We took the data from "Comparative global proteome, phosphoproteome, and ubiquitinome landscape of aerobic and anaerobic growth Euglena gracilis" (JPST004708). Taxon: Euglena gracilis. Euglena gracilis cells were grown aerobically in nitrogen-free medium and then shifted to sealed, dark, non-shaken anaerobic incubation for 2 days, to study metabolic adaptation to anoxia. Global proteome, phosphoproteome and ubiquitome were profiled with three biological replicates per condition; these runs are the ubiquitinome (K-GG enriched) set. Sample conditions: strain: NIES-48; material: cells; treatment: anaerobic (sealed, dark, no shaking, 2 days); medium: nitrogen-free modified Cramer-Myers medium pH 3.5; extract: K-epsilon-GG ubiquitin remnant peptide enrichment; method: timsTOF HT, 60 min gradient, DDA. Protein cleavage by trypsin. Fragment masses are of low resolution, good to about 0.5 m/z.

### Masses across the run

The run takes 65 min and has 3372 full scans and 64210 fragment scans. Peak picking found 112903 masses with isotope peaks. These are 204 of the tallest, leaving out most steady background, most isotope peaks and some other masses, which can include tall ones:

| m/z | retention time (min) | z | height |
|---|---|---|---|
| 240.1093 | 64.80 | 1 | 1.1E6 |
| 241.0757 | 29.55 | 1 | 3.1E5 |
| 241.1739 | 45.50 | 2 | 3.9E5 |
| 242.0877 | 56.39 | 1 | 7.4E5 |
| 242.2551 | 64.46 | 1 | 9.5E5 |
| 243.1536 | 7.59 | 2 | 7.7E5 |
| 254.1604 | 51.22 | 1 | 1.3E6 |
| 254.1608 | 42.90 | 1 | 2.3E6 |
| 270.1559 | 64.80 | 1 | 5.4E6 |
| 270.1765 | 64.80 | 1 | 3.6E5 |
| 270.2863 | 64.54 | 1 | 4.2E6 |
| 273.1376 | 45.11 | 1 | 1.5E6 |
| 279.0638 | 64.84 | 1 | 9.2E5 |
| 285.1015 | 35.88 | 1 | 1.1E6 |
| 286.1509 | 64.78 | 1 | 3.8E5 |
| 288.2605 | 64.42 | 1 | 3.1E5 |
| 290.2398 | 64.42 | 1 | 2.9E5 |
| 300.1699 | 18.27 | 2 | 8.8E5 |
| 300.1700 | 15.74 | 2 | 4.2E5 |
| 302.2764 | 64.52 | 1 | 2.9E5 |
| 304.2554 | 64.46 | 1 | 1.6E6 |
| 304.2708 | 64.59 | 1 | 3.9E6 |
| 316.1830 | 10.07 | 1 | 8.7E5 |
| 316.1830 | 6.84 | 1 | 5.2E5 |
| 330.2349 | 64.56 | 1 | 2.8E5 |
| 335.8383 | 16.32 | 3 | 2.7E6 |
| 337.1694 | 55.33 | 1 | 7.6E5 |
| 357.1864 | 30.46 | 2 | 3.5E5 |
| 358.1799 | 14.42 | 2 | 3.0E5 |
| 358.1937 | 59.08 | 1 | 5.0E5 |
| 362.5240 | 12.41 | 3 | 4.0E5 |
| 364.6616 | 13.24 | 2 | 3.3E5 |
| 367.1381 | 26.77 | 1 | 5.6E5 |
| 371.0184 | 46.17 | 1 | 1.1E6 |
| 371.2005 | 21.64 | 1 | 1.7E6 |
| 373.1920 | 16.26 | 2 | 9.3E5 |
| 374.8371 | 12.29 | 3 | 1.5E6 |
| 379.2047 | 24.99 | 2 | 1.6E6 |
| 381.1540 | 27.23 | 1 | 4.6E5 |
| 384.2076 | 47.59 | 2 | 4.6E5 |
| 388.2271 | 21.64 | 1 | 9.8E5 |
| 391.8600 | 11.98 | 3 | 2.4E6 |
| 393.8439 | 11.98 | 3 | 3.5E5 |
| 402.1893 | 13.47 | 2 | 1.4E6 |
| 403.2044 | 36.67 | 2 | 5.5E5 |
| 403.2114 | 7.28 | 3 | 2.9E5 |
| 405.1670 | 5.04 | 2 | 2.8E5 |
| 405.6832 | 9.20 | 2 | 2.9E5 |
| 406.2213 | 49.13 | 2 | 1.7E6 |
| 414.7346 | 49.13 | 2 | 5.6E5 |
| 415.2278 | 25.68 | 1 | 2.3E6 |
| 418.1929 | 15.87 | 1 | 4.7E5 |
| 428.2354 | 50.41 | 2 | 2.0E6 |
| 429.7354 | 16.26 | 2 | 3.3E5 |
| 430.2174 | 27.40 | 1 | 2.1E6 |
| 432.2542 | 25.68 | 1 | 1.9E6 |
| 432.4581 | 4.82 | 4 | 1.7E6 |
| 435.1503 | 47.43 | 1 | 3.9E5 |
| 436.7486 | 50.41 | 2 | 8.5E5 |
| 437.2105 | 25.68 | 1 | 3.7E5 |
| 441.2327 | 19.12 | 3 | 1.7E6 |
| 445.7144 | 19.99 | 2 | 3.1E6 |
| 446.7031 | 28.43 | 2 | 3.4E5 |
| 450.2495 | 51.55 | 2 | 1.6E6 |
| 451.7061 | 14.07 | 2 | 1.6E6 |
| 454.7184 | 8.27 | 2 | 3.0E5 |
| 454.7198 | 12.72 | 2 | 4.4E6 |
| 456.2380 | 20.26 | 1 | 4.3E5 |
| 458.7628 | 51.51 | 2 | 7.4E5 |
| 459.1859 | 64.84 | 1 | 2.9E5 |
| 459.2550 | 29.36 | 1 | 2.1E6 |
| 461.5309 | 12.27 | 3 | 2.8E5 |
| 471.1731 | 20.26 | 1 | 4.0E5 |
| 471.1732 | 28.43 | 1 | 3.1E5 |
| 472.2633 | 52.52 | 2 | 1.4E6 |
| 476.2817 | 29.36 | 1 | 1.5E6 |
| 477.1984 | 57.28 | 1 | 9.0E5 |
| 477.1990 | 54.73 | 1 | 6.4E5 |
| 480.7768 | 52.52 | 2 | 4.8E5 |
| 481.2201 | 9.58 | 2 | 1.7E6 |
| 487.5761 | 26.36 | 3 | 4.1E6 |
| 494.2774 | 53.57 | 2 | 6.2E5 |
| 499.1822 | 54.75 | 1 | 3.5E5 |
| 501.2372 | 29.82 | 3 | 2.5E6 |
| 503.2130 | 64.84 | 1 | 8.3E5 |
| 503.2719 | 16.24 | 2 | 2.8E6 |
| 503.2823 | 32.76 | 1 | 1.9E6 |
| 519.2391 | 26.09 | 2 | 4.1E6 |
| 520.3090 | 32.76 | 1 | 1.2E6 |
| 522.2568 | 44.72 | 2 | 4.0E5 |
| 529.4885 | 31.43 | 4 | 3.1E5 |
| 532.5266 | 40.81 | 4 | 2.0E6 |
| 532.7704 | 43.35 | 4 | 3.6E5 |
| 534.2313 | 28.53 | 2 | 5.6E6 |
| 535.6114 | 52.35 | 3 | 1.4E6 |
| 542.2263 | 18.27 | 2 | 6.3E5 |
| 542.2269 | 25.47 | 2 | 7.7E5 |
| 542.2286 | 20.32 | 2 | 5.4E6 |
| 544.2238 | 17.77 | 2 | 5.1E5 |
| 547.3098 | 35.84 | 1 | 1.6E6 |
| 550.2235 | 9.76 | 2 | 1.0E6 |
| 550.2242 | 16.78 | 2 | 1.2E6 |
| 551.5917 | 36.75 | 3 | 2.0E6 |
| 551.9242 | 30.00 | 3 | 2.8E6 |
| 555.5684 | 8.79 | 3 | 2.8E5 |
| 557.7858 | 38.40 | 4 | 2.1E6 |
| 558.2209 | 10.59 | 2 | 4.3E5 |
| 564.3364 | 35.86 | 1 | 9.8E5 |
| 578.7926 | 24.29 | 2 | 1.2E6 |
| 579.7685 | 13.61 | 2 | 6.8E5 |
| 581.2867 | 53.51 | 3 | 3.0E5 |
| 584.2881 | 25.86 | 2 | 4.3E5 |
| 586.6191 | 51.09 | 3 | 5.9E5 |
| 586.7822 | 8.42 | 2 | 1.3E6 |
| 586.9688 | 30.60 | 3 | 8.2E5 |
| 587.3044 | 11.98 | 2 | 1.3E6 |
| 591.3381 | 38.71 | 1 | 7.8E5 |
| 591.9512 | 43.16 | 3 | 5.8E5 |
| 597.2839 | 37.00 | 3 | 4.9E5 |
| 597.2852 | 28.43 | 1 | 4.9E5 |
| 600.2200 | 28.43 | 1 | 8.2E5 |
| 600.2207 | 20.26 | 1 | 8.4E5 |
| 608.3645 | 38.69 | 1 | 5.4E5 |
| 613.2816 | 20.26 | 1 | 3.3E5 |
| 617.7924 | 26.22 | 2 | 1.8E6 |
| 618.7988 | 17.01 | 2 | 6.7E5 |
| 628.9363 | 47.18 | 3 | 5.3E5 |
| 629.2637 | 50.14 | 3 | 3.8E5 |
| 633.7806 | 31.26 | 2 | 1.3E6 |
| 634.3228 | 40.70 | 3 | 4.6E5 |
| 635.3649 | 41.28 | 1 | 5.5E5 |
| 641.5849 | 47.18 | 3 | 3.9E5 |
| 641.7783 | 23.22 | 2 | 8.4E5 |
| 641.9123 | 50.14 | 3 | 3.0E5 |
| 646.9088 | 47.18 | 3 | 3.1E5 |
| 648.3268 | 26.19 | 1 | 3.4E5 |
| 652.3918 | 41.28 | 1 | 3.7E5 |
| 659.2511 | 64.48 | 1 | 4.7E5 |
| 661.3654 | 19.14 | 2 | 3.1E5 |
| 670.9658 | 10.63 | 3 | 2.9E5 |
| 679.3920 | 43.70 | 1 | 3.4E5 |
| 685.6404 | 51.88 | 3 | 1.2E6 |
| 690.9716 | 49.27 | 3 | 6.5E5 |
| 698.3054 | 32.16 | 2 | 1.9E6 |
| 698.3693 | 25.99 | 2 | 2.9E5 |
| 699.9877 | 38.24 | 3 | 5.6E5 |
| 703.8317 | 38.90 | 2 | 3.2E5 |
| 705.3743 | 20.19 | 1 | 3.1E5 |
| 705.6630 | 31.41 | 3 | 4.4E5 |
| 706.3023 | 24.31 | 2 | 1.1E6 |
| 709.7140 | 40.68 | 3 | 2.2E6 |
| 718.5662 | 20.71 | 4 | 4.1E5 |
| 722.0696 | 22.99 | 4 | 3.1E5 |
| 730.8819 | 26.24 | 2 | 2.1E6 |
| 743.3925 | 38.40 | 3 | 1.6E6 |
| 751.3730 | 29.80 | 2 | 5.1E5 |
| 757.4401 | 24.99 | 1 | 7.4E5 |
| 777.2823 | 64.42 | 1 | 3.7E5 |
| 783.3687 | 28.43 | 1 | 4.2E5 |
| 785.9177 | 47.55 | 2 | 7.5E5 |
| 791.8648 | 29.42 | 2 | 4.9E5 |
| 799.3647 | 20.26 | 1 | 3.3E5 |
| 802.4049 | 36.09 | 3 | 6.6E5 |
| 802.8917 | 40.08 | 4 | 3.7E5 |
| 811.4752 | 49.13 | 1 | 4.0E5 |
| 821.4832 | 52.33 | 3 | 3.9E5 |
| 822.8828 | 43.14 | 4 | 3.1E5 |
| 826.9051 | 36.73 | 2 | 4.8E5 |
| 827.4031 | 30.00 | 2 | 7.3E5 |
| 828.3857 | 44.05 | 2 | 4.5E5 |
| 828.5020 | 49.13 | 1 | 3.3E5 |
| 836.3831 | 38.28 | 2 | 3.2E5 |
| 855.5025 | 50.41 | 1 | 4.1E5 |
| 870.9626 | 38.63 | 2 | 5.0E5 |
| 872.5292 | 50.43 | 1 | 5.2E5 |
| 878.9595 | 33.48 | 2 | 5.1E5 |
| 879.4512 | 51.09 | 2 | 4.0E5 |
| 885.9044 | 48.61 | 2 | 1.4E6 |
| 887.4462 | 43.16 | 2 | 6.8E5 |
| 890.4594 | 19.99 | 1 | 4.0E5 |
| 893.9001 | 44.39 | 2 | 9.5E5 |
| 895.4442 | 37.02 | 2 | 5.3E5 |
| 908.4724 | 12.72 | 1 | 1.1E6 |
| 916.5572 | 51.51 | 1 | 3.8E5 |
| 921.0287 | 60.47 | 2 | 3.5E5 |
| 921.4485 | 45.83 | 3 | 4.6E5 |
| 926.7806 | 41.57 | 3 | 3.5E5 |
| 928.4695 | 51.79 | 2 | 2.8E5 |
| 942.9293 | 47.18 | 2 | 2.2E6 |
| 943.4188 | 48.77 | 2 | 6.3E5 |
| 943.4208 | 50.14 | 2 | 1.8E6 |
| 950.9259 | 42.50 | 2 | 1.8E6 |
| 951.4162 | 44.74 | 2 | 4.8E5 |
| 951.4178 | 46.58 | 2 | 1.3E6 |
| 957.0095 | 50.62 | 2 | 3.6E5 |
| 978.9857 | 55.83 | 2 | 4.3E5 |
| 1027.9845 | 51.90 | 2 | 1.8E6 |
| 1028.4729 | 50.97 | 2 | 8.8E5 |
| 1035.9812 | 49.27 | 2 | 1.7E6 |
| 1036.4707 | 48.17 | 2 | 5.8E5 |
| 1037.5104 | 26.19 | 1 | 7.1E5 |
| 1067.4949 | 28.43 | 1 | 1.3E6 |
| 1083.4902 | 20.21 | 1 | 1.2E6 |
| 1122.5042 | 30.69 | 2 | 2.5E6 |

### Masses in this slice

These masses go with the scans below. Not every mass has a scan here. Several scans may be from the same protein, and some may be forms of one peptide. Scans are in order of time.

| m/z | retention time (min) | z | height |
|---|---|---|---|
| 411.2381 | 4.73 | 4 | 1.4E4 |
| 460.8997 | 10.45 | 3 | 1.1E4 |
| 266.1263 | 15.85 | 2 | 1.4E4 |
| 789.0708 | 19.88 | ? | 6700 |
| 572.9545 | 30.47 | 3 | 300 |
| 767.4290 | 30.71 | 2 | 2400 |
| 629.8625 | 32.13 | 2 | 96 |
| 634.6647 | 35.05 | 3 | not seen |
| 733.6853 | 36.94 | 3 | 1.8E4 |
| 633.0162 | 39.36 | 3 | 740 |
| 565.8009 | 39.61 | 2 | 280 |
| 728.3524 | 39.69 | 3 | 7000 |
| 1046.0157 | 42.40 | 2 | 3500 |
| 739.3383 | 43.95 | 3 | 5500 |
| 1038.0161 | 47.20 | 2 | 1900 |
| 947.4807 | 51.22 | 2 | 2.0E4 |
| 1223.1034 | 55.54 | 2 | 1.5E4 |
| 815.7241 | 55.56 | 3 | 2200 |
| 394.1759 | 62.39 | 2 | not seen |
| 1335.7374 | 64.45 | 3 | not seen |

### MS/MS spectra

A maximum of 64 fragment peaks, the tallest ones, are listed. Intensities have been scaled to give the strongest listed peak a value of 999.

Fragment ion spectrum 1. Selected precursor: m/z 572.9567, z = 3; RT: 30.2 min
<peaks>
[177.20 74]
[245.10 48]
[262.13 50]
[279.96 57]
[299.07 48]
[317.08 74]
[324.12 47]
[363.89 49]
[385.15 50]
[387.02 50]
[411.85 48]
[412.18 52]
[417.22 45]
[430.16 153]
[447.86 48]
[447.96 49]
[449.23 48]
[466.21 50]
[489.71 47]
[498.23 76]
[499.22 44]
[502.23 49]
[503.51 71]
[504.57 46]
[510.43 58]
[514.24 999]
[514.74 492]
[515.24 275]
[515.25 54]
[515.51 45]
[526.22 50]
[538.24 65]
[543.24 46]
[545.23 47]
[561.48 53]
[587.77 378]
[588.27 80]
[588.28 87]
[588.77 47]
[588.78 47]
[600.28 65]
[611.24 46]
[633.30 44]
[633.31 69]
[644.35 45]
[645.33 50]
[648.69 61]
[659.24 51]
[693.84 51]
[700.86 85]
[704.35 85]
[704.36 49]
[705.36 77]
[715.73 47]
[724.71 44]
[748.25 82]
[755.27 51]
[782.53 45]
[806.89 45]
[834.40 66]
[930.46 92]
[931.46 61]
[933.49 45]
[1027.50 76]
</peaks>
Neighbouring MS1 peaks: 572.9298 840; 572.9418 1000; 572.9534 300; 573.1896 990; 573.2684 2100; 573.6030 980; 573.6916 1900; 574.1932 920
Peak annotations:
299.07 → b(3)-H2O
317.08 → b(3)
412.18 → b(4)-H2O
417.22 → y(2)
430.16 → b(4)
514.24 → y(8)²⁺
526.22 → b(5)-NH3
543.24 → b(5)
587.77 → y(9)²⁺
633.31 → y(4)
644.35 → y(10)²⁺
700.86 → y(11)²⁺
704.35 → y(5)
930.46 → y(7)
931.46 → y(7) 13C
1027.50 → y(8)
Ranking:
* DSNLLFPPEASEK[GG]R | 99%

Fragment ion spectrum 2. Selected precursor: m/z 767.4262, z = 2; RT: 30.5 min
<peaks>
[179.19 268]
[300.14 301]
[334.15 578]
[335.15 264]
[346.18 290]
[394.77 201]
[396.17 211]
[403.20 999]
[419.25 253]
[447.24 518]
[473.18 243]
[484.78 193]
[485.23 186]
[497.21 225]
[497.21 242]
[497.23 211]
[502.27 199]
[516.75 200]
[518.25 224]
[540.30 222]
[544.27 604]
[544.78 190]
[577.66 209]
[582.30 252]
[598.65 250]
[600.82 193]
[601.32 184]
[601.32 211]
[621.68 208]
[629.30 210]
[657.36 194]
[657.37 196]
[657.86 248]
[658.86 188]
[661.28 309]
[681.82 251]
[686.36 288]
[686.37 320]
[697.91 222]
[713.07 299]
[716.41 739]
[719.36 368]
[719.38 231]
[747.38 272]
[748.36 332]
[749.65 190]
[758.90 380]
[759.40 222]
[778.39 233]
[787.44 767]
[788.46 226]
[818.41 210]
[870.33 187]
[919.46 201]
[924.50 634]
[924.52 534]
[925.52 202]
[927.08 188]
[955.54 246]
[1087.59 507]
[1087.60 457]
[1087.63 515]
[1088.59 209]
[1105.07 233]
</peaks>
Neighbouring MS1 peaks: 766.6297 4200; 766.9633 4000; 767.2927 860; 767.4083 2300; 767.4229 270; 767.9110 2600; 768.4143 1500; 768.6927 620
Peak annotations:
334.15 → b(3)
346.18 → y(3)
403.20 → y(4)
419.25 → a(4)
447.24 → b(4)
485.23 → y(5)-NH3
502.27 → y(5)
544.27 → y(10)²⁺
582.30 → a(5)
600.82 → y(11)²⁺
657.37 → y(12)²⁺
686.37 → y(13)²⁺
716.41 → y(7)
719.36 → a(6)
747.38 → b(6)
787.44 → y(8)
788.46 → y(8) 13C
818.41 → b(7)
919.46 → b(8)
924.50 → y(9)
1087.63 → y(10)
1088.59 → y(10) 13C
Ranking:
* YGLIYHATLVGQAK | 99%

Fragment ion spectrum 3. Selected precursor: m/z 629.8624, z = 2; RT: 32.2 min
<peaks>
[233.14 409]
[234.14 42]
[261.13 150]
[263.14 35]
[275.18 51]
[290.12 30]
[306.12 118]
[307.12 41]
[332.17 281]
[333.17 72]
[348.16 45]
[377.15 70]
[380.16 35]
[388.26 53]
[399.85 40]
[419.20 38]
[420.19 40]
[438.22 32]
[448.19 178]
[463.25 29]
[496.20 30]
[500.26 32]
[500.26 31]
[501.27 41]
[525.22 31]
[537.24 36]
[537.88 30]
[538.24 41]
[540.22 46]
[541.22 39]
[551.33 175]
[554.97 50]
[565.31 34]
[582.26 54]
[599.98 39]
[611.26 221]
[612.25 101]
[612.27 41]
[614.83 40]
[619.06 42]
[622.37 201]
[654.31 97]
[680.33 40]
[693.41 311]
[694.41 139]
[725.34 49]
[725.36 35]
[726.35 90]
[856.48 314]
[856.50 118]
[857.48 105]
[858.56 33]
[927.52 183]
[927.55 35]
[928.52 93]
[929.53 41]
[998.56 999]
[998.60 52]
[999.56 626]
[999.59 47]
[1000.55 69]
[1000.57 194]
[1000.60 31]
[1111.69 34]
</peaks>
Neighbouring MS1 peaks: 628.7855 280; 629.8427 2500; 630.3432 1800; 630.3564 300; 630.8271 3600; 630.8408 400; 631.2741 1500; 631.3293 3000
Peak annotations:
233.14 → a(2)
261.13 → b(2)
275.18 → y(2)
332.17 → b(3)
388.26 → y(3)
538.24 → a(5)
551.33 → y(4)
622.37 → y(5)
680.33 → a(7)
693.41 → y(6)
694.41 → y(6) 13C
856.48 → y(7)
927.52 → y(8)
998.56 → y(9)
1111.69 → y(10)
Ranking:
* FIAAYAAYLKK | 99%

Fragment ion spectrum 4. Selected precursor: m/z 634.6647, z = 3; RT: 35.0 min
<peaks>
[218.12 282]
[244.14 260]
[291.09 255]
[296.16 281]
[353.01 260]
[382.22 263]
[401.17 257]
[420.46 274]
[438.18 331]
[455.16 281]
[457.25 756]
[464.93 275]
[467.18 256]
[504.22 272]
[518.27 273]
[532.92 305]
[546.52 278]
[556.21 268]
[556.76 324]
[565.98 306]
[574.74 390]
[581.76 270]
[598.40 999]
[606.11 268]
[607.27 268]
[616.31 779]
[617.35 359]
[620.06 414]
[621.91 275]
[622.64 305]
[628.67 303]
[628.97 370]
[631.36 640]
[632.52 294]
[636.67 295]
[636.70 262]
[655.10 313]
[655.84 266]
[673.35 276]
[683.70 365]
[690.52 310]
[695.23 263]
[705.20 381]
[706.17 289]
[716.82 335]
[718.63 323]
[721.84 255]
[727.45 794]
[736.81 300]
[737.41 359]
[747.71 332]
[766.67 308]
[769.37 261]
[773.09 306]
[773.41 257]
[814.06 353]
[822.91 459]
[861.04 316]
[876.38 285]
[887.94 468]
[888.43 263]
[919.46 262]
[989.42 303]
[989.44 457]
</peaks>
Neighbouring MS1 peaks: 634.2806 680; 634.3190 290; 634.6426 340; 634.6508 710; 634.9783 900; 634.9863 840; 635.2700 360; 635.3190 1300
Peak annotations:
244.14 → y(2)
438.18 → b(8)²⁺
598.40 → y(5)
616.31 → b(6)
617.35 → b(6) 13C
628.97 → precursor-H2O³⁺
727.45 → y(6)
822.91 → y(14)²⁺
887.94 → y(15)²⁺
989.44 → b(9)
Ranking:
* KESGTLEEDWEILKPK | 99%

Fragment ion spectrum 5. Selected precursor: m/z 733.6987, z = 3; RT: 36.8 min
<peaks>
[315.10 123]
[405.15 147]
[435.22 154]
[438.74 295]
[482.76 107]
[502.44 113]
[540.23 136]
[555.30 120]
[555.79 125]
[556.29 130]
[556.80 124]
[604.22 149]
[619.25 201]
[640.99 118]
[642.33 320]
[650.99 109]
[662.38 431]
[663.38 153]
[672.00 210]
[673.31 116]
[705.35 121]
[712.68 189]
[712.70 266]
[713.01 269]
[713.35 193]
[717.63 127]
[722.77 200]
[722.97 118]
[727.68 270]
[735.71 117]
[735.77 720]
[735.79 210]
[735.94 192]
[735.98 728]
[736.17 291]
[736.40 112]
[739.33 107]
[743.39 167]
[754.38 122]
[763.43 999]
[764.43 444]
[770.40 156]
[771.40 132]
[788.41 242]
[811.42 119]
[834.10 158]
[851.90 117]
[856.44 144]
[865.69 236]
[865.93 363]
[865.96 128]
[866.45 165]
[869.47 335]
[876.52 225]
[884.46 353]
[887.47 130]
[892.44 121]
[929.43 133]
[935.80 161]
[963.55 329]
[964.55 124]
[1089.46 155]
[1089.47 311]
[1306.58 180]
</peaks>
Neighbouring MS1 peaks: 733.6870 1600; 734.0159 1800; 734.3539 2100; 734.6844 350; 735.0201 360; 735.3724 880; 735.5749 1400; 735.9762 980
Peak annotations:
405.15 → a(4)
438.74 → y(7)²⁺
556.29 → y(9)²⁺
619.25 → b(11)²⁺
662.38 → y(5)
663.38 → y(5) 13C
672.00 → y(17)³⁺
705.35 → y(12)²⁺
727.68 → precursor-H2O³⁺
763.43 → y(6)
764.43 → y(6) 13C
876.52 → y(7)
884.46 → y(15)²⁺
929.43 → b(16)²⁺
963.55 → y(8)
964.55 → y(8) 13C
1089.47 → b(10)
Ranking:
* GEM[Oxidation]VGHYLGEFSITYRPVK | 90%

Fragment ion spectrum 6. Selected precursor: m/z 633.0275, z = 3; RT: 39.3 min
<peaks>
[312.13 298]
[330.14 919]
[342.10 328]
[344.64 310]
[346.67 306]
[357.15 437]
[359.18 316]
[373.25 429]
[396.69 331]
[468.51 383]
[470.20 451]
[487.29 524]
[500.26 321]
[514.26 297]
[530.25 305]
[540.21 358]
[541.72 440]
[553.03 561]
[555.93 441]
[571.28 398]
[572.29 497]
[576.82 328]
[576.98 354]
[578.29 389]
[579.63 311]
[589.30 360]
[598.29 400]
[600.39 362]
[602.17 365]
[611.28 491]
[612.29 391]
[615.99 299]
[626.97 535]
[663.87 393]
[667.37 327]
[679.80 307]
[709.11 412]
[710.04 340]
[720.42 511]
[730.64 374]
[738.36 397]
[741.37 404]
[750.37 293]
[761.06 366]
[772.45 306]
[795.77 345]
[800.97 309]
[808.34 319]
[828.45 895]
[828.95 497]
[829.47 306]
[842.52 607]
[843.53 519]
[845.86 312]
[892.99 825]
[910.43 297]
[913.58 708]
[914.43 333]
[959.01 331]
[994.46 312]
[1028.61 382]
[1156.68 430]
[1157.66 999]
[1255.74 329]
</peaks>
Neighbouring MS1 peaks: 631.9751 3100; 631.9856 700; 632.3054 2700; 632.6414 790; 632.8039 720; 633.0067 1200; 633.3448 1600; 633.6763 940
Peak annotations:
357.15 → b(3)
373.25 → y(3)
487.29 → y(5)
571.28 → b(5)
600.39 → y(6)
626.97 → precursor-H2O³⁺
663.87 → y(12)²⁺
720.42 → y(13)²⁺
741.37 → b(7)
828.45 → y(15)²⁺
842.52 → y(7)
892.99 → y(16)²⁺
913.58 → y(8)
914.43 → y(8) 13C
1028.61 → y(9)
1156.68 → y(10)
1255.74 → y(11)
Ranking:
* IQDTLAVQDAK[GG]LGGLIK | 99%

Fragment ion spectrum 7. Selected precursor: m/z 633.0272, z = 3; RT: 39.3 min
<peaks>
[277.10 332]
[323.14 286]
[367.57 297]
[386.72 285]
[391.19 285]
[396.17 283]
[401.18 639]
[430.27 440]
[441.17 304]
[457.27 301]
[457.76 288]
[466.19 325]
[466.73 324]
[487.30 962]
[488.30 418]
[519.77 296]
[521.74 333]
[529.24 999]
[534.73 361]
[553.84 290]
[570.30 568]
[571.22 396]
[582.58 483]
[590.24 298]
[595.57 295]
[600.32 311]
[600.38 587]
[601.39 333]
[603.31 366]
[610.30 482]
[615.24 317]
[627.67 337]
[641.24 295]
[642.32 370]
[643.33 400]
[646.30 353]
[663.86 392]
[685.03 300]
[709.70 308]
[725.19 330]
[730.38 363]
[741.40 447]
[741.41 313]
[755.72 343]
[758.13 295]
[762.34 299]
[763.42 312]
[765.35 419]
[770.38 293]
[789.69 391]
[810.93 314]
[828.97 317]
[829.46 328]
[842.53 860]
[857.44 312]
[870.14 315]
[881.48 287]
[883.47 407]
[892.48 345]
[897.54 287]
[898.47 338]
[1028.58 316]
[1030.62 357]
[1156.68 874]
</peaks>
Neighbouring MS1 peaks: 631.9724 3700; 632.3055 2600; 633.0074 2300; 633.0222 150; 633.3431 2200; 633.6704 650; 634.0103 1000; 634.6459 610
Same precursor as scan 6 and at about the same time. The peaks in common include scan 6's b(7), y(5), y(6), y(7), y(9), y(10) and y(12)²⁺.
Peak annotations:
430.27 → y(4)
457.27 → y(8)²⁺
487.30 → y(5)
488.30 → y(5) 13C
595.57 → y(16)³⁺
600.38 → y(6)
642.32 → b(6)
663.86 → y(12)²⁺
741.40 → b(7)
828.97 → y(15)²⁺
842.53 → y(7)
892.48 → y(16)²⁺
1028.58 → y(9)
1156.68 → y(10)
Ranking:
* IQDTLAVQDAK[GG]LGGLIK | 99%

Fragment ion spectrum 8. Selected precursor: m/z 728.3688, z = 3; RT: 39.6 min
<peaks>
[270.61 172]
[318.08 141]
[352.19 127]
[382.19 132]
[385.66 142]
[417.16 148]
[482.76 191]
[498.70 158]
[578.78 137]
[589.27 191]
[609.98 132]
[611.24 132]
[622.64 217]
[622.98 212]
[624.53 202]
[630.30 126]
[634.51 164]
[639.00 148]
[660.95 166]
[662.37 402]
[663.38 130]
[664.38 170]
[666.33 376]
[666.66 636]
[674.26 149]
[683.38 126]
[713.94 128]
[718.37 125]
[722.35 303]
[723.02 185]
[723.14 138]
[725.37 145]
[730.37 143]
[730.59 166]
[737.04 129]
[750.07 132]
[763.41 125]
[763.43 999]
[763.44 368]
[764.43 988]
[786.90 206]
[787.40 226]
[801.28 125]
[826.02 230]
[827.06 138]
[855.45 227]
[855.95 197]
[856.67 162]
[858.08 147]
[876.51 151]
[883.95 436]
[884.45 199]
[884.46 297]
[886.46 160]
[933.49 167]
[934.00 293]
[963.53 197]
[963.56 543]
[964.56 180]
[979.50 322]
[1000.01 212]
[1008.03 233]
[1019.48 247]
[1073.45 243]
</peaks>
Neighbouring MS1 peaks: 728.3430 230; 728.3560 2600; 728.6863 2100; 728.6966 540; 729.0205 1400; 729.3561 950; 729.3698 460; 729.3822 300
Compared with scan 5, this peptide measures about 15.99 Da lighter. Recurring here: scan 5's y(5), y(6), y(7) and y(8). Shifted by that mass, divided by the ion's charge: that scan's b(10) to 1073.45, y(17)³⁺ to 666.66.
Peak annotations:
318.08 → b(3)
382.19 → y(6)²⁺
417.16 → b(4)
611.24 → b(6)
662.37 → y(5)
663.38 → y(5) 13C
666.66 → y(17)³⁺
722.35 → precursor-H2O³⁺
763.43 → y(6)
787.40 → y(13)²⁺
855.45 → y(14)²⁺
876.51 → y(7)
883.95 → y(15)²⁺
934.00 → y(16)²⁺
963.56 → y(8)
964.56 → y(8) 13C
1019.48 → b(18)²⁺
1073.45 → b(10)
Ranking:
* GEMVGHYLGEFSITYRPVK | 99%

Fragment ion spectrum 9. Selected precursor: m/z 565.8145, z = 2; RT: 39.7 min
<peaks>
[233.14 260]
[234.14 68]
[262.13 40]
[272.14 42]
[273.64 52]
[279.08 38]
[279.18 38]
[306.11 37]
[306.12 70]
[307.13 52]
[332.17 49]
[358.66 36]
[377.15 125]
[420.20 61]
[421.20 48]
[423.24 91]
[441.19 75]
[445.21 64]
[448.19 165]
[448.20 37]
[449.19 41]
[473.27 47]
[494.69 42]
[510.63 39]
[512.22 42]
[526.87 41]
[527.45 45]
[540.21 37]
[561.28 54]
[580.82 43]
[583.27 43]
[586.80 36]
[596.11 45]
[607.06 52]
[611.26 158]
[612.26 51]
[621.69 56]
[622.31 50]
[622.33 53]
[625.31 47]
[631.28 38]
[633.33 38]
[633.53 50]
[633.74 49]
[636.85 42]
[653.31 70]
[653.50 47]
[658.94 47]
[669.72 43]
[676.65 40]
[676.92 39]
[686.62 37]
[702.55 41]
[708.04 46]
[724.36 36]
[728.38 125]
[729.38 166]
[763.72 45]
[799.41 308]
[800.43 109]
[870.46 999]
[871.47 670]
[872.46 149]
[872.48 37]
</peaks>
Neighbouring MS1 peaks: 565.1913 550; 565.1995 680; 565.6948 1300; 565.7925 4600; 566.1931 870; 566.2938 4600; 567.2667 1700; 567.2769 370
Relative to scan 3, this peptide measures about 128.10 Da lighter. Shared peaks include scan 3's b(3). Shifted by that mass: scan 3's y(4) to 423.24 (y(3) here), y(7) to 728.38 (y(6) here), y(8) to 799.41 (y(7) here), y(9) to 870.46 (y(8) here).
Peak annotations:
233.14 → a(2)
332.17 → b(3)
423.24 → y(3)
728.38 → y(6)
799.41 → y(7)
800.43 → y(7) 13C
870.46 → y(8)
Ranking:
* FIAAYAAYLK | 99%

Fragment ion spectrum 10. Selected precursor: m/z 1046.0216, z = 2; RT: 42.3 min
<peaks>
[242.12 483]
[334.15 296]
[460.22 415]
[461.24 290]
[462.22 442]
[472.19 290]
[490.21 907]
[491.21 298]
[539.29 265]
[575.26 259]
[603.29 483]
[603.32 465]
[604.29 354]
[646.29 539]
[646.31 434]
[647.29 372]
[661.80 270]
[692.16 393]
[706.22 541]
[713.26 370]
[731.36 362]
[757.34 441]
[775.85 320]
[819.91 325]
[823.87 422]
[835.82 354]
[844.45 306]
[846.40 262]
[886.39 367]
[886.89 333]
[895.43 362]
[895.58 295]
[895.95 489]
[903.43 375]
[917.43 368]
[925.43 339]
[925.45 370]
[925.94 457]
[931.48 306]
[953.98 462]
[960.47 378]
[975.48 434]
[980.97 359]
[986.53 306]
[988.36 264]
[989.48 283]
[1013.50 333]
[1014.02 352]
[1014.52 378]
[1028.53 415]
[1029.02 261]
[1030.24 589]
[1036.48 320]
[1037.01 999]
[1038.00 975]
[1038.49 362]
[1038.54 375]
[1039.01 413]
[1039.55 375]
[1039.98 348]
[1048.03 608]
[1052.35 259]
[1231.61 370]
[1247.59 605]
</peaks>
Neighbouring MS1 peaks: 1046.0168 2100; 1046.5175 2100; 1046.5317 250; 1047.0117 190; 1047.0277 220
Peak annotations:
242.12 → b(2)
460.22 → y(4)
472.19 → b(4)-H2O
490.21 → b(4)
491.21 → b(4) 13C
575.26 → y(5)
603.29 → b(5)
646.29 → y(6)
731.36 → b(6)
844.45 → b(7)
925.45 → y(17)²⁺
989.48 → y(18)²⁺
1037.01 → precursor-H2O²⁺
1247.59 → y(12)
Ranking:
* LQTM[Oxidation]LQLDGTTNIADDIGR | 99%

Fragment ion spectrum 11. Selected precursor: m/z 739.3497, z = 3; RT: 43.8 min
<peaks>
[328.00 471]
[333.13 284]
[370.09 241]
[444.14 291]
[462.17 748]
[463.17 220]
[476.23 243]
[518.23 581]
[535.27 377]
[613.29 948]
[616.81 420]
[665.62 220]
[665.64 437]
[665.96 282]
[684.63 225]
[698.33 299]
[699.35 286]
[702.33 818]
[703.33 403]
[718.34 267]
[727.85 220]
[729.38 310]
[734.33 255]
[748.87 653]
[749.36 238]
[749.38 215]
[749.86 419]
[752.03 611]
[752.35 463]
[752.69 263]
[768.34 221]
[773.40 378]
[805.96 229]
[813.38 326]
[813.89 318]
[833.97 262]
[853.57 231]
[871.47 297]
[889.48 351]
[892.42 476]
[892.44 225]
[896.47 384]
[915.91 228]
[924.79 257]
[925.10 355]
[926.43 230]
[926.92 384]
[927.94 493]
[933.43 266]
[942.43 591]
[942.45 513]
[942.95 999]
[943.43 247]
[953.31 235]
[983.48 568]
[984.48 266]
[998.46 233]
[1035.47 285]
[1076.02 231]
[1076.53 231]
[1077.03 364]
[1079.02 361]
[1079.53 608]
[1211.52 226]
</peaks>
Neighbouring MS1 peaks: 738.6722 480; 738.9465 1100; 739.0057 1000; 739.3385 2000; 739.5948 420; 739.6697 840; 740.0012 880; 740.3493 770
Peak annotations:
333.13 → b(3)
444.14 → b(4)-H2O
462.17 → b(4)
463.17 → b(4) 13C
613.29 → y(5)
616.81 → y(11)²⁺
698.33 → y(12)²⁺ or b(12)²⁺
734.33 → b(13)²⁺
748.87 → y(13)²⁺
813.38 → y(14)²⁺
892.42 → y(8)
933.43 → y(16)-H2O²⁺
942.95 → y(16)²⁺
1035.47 → y(18)²⁺
1211.52 → b(10)
Ranking:
* FGQEEETYNIIAAHAYFGR | 99%

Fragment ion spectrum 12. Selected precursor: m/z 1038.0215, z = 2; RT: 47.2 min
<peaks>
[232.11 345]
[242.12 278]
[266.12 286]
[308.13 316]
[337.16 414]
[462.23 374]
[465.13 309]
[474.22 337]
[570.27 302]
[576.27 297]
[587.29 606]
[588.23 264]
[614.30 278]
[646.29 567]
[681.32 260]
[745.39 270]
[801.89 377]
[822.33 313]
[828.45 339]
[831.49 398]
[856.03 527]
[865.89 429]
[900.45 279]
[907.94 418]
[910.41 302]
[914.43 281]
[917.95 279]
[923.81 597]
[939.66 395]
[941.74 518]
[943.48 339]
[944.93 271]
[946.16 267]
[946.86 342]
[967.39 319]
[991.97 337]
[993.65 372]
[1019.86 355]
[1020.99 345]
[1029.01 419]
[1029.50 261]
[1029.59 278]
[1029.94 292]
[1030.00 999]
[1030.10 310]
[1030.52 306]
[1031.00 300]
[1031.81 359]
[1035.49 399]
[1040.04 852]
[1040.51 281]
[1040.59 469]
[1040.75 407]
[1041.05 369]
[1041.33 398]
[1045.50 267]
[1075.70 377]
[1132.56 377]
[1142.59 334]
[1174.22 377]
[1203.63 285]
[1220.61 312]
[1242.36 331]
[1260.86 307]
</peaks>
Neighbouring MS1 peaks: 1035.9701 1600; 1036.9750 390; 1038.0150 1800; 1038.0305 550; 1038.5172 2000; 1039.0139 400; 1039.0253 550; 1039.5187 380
Compared with scan 10, this peptide measures about 16.00 Da lighter. The peaks in common include that scan's b(2) and y(6). Shifted by that mass, divided by the ion's charge: that scan's b(4) to 474.22, b(5) to 587.29, b(7) to 828.45, y(17)²⁺ to 917.95.
Peak annotations:
232.11 → y(2)
242.12 → b(2)
474.22 → b(4)
570.27 → b(5)-NH3
587.29 → b(5)
588.23 → b(5) 13C
646.29 → y(6)
681.32 → y(13)²⁺
828.45 → b(7)
917.95 → y(17)²⁺
943.48 → b(8)
1029.01 → precursor-H2O²⁺
1075.70 → y(10)
1132.56 → y(11)
Ranking:
* LQTMLQLDGTTNIADDIGR | 99%

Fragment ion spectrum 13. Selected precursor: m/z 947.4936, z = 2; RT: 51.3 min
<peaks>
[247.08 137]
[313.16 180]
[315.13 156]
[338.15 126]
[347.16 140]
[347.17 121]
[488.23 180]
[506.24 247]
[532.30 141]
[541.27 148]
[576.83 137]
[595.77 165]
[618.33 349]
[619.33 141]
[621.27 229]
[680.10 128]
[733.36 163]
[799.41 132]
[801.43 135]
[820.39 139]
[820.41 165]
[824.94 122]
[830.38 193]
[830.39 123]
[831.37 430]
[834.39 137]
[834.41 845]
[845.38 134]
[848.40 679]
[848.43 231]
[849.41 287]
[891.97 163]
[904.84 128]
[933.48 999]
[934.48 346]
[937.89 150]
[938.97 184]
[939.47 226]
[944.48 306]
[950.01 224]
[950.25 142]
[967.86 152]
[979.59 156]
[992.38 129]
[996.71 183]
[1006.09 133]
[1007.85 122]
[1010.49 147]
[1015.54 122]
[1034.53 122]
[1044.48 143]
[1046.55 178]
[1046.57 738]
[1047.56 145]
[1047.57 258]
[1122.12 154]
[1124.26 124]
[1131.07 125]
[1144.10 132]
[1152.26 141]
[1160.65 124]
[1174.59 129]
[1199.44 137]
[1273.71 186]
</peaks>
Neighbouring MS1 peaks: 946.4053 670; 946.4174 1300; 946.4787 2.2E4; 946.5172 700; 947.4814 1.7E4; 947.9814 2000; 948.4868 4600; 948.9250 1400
Peak annotations:
347.16 → y(3)
488.23 → b(5)-H2O
506.24 → b(5)
618.33 → y(6)
619.33 → y(6) 13C
621.27 → b(6)
733.36 → y(7)
820.41 → a(8)
824.94 → y(15)²⁺
830.38 → b(8)-H2O
831.37 → b(8)-NH3
834.41 → y(8)
848.40 → b(8)
933.48 → y(9)
934.48 → y(9) 13C
944.48 → b(9)-NH3
1046.57 → y(10)
1047.56 → y(10) 13C
1273.71 → y(12)
Ranking:
* SGTIFDNIIVTDSLAEAK | 99%

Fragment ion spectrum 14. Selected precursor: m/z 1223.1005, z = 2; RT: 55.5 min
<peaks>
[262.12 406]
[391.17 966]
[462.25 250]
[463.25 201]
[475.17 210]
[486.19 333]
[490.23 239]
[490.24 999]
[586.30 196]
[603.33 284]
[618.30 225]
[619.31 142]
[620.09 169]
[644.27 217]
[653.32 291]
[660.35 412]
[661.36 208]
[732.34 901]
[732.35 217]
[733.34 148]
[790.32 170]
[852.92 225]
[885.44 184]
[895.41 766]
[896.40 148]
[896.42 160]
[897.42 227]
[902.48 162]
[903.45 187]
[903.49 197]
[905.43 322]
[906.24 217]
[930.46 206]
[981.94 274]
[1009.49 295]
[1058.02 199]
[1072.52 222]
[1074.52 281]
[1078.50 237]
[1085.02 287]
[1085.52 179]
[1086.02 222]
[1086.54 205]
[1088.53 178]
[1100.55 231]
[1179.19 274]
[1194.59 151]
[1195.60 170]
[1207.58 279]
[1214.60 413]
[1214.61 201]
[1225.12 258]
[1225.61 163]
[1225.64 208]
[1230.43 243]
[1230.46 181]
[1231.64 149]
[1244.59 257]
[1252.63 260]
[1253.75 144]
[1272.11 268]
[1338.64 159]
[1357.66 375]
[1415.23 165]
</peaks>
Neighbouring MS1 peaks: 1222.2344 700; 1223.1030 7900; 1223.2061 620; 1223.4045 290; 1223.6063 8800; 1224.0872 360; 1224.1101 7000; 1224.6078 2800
Peak annotations:
262.12 → y(2)
391.17 → y(3) or b(3)
462.25 → a(4)
490.24 → b(4)
586.30 → b(5)-NH3
603.33 → b(5)
618.30 → y(5)
660.35 → b(6)
661.36 → b(6) 13C
732.34 → y(6)
885.44 → b(8)-NH3
895.41 → y(7)
896.40 → y(7) 13C
902.48 → b(8)
1085.02 → y(17)²⁺
1088.53 → b(9)
1194.59 → y(9)
1357.66 → y(10)
Ranking:
* YINVIGNQWYWIYNNIESR | 99%

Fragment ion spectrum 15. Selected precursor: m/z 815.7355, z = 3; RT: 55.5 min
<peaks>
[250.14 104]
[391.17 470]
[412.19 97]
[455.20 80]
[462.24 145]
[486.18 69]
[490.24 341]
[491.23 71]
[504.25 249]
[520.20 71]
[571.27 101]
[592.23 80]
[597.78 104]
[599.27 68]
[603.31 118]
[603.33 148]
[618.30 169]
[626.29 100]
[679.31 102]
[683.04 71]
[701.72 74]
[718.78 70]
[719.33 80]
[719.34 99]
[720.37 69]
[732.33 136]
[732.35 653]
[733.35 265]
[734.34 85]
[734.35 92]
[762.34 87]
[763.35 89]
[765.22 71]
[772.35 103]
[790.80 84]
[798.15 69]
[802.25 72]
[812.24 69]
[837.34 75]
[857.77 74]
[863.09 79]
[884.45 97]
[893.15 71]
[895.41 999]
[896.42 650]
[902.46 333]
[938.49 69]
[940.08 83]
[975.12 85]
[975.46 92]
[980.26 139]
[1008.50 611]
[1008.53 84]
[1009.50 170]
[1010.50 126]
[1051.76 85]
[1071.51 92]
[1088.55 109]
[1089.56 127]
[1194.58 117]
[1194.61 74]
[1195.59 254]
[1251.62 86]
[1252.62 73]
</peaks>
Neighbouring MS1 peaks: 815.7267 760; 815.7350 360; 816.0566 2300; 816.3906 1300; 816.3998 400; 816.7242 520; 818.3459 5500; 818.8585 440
The same neutral mass as scan 14, in a different charge state and at about the same time. The peaks in common include scan 14's b(4), b(5), b(8), b(9), y(5), y(6), y(7) and y(9).
Peak annotations:
391.17 → y(3) or b(3)
462.24 → a(4)
486.18 → y(4)-H2O
490.24 → b(4)
491.23 → b(4) 13C
504.25 → y(4)
597.78 → y(9)²⁺
603.33 → b(5)
618.30 → y(5)
626.29 → b(10)²⁺
679.31 → y(10)²⁺
719.34 → b(11)²⁺
732.35 → y(6)
733.35 → y(6) 13C
763.35 → y(11)-H2O²⁺
772.35 → y(11)²⁺
884.45 → b(8)-H2O or y(13)-H2O²⁺
895.41 → y(7)
896.42 → y(7) 13C
902.46 → b(8)
1008.50 → y(8)
1071.51 → b(9)-NH3
1088.55 → b(9)
1194.58 → y(9)
1251.62 → b(10)
1252.62 → b(10) 13C
Ranking:
* YINVIGNQWYWIYNNIESR | 99%

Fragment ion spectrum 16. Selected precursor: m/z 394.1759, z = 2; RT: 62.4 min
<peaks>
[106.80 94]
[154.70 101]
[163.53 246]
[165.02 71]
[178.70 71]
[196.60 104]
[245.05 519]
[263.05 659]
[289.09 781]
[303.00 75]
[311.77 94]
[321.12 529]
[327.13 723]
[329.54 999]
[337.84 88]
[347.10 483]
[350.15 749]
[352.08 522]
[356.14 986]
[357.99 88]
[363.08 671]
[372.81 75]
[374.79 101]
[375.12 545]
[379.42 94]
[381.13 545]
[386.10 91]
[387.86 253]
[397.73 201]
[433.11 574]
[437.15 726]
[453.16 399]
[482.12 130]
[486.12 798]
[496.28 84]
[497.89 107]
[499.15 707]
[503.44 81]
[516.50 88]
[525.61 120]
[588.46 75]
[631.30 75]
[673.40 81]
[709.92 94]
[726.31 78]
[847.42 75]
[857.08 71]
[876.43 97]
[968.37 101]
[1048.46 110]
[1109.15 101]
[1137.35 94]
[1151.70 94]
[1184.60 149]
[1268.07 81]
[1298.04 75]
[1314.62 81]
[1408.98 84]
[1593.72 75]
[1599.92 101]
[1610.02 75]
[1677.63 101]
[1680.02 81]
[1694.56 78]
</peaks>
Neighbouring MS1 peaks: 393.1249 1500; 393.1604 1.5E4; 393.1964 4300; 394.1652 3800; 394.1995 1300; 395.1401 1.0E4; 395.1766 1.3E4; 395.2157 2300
Peak annotations: nothing assigned
Ranking: unassigned

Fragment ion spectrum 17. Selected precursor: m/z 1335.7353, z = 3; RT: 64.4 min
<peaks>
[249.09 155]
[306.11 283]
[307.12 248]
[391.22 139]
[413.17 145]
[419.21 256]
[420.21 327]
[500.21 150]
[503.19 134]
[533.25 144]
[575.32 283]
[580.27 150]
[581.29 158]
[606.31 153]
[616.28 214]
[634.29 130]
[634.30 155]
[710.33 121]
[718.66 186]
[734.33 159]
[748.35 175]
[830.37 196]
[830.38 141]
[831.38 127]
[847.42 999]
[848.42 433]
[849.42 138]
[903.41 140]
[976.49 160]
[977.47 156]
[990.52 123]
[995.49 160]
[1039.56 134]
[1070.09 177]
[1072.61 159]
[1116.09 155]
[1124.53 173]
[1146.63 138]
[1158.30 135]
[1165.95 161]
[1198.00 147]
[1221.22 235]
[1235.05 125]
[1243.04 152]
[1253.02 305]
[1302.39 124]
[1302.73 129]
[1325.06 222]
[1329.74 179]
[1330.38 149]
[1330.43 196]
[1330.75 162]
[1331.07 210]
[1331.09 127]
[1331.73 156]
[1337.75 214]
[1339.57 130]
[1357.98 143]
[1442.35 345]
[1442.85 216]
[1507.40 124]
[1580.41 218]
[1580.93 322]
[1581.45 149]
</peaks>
Peak annotations:
249.09 → b(2)
306.11 → b(3)
391.22 → a(4)
419.21 → b(4)
533.25 → b(5)
575.32 → y(5)
606.31 → a(6)
616.28 → b(6)-H2O
634.30 → b(6)
748.35 → b(7)
830.37 → b(8)-NH3
847.42 → b(8)
848.42 → b(8) 13C
976.49 → b(9)-H2O
1072.61 → y(19)²⁺
1116.09 → b(21)²⁺
1221.22 → y(22)²⁺
1253.02 → y(34)³⁺
1329.74 → precursor-H2O³⁺
Ranking:
* TFGINTNVFETNIINLAIVVGTLFYYGKLTLSDLLK | 90%

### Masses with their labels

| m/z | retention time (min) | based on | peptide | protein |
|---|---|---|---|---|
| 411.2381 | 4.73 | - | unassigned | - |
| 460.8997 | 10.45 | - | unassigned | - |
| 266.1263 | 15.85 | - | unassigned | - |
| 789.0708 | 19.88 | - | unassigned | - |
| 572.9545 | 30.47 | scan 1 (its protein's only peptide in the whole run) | DSNLLFPPEASEK[GG]R | 40S small subunit ribosomal protein eS27 (A0A7L5NT12) (rests on one peptide) |
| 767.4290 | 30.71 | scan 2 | YGLIYHATLVGQAK | Nop58p (Q4VG15) |
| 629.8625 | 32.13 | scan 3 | FIAAYAAYLKK | 40S small subunit ribosomal protein eS19 (A0A7L5NZT1) |
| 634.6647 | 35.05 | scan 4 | KESGTLEEDWEILKPK | Calreticulin (Q9ZNY3) |
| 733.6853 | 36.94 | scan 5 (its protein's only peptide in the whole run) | GEM[Oxidation]VGHYLGEFSITYRPVK | 40S small subunit ribosomal protein uS19 (A0A7L5NXX2) (rests on one peptide) |
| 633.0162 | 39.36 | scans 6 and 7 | IQDTLAVQDAK[GG]LGGLIK | Nop58p (Q4VG15) |
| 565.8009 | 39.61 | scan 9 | FIAAYAAYLK | 40S small subunit ribosomal protein eS19 (A0A7L5NZT1) |
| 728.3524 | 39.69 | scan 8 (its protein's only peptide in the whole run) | GEMVGHYLGEFSITYRPVK | 40S small subunit ribosomal protein uS19 (A0A7L5NXX2) (rests on one peptide) |
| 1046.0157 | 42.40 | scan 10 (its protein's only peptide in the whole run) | LQTM[Oxidation]LQLDGTTNIADDIGR | Ubiquinol-cytochrome-c reductase complex core protein I, mitochondrial (P43264) (rests on one peptide) |
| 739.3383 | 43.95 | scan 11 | FGQEEETYNIIAAHAYFGR | psbA |
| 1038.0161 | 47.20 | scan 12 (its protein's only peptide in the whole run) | LQTMLQLDGTTNIADDIGR | Ubiquinol-cytochrome-c reductase complex core protein I, mitochondrial (P43264) (rests on one peptide) |
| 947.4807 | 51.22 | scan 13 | SGTIFDNIIVTDSLAEAK | Calreticulin (Q9ZNY3) |
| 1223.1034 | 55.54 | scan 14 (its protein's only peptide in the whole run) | YINVIGNQWYWIYNNIESR | COXII (rests on one peptide) |
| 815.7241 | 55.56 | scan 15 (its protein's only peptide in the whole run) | YINVIGNQWYWIYNNIESR | COXII (rests on one peptide) |
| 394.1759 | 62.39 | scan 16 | unassigned | - |
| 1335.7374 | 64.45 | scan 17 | TFGINTNVFETNIINLAIVVGTLFYYGKLTLSDLLK | atpF |

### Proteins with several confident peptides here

- Scans 2, 6 and 7: 2 peptides of Nop58p (Q4VG15, Euglena gracilis). These scans cover residues 61-77 and 316-329 of its 405 residues.
- Scans 3 and 9: 2 peptides of 40S small subunit ribosomal protein eS19 (A0A7L5NZT1, Euglena gracilis). These scans cover residues 17-27 of its 148 residues.
- Scans 4 and 13: 2 peptides of Calreticulin (Q9ZNY3, Euglena gracilis). These scans cover residues 187-202 and 320-337 of its 401 residues.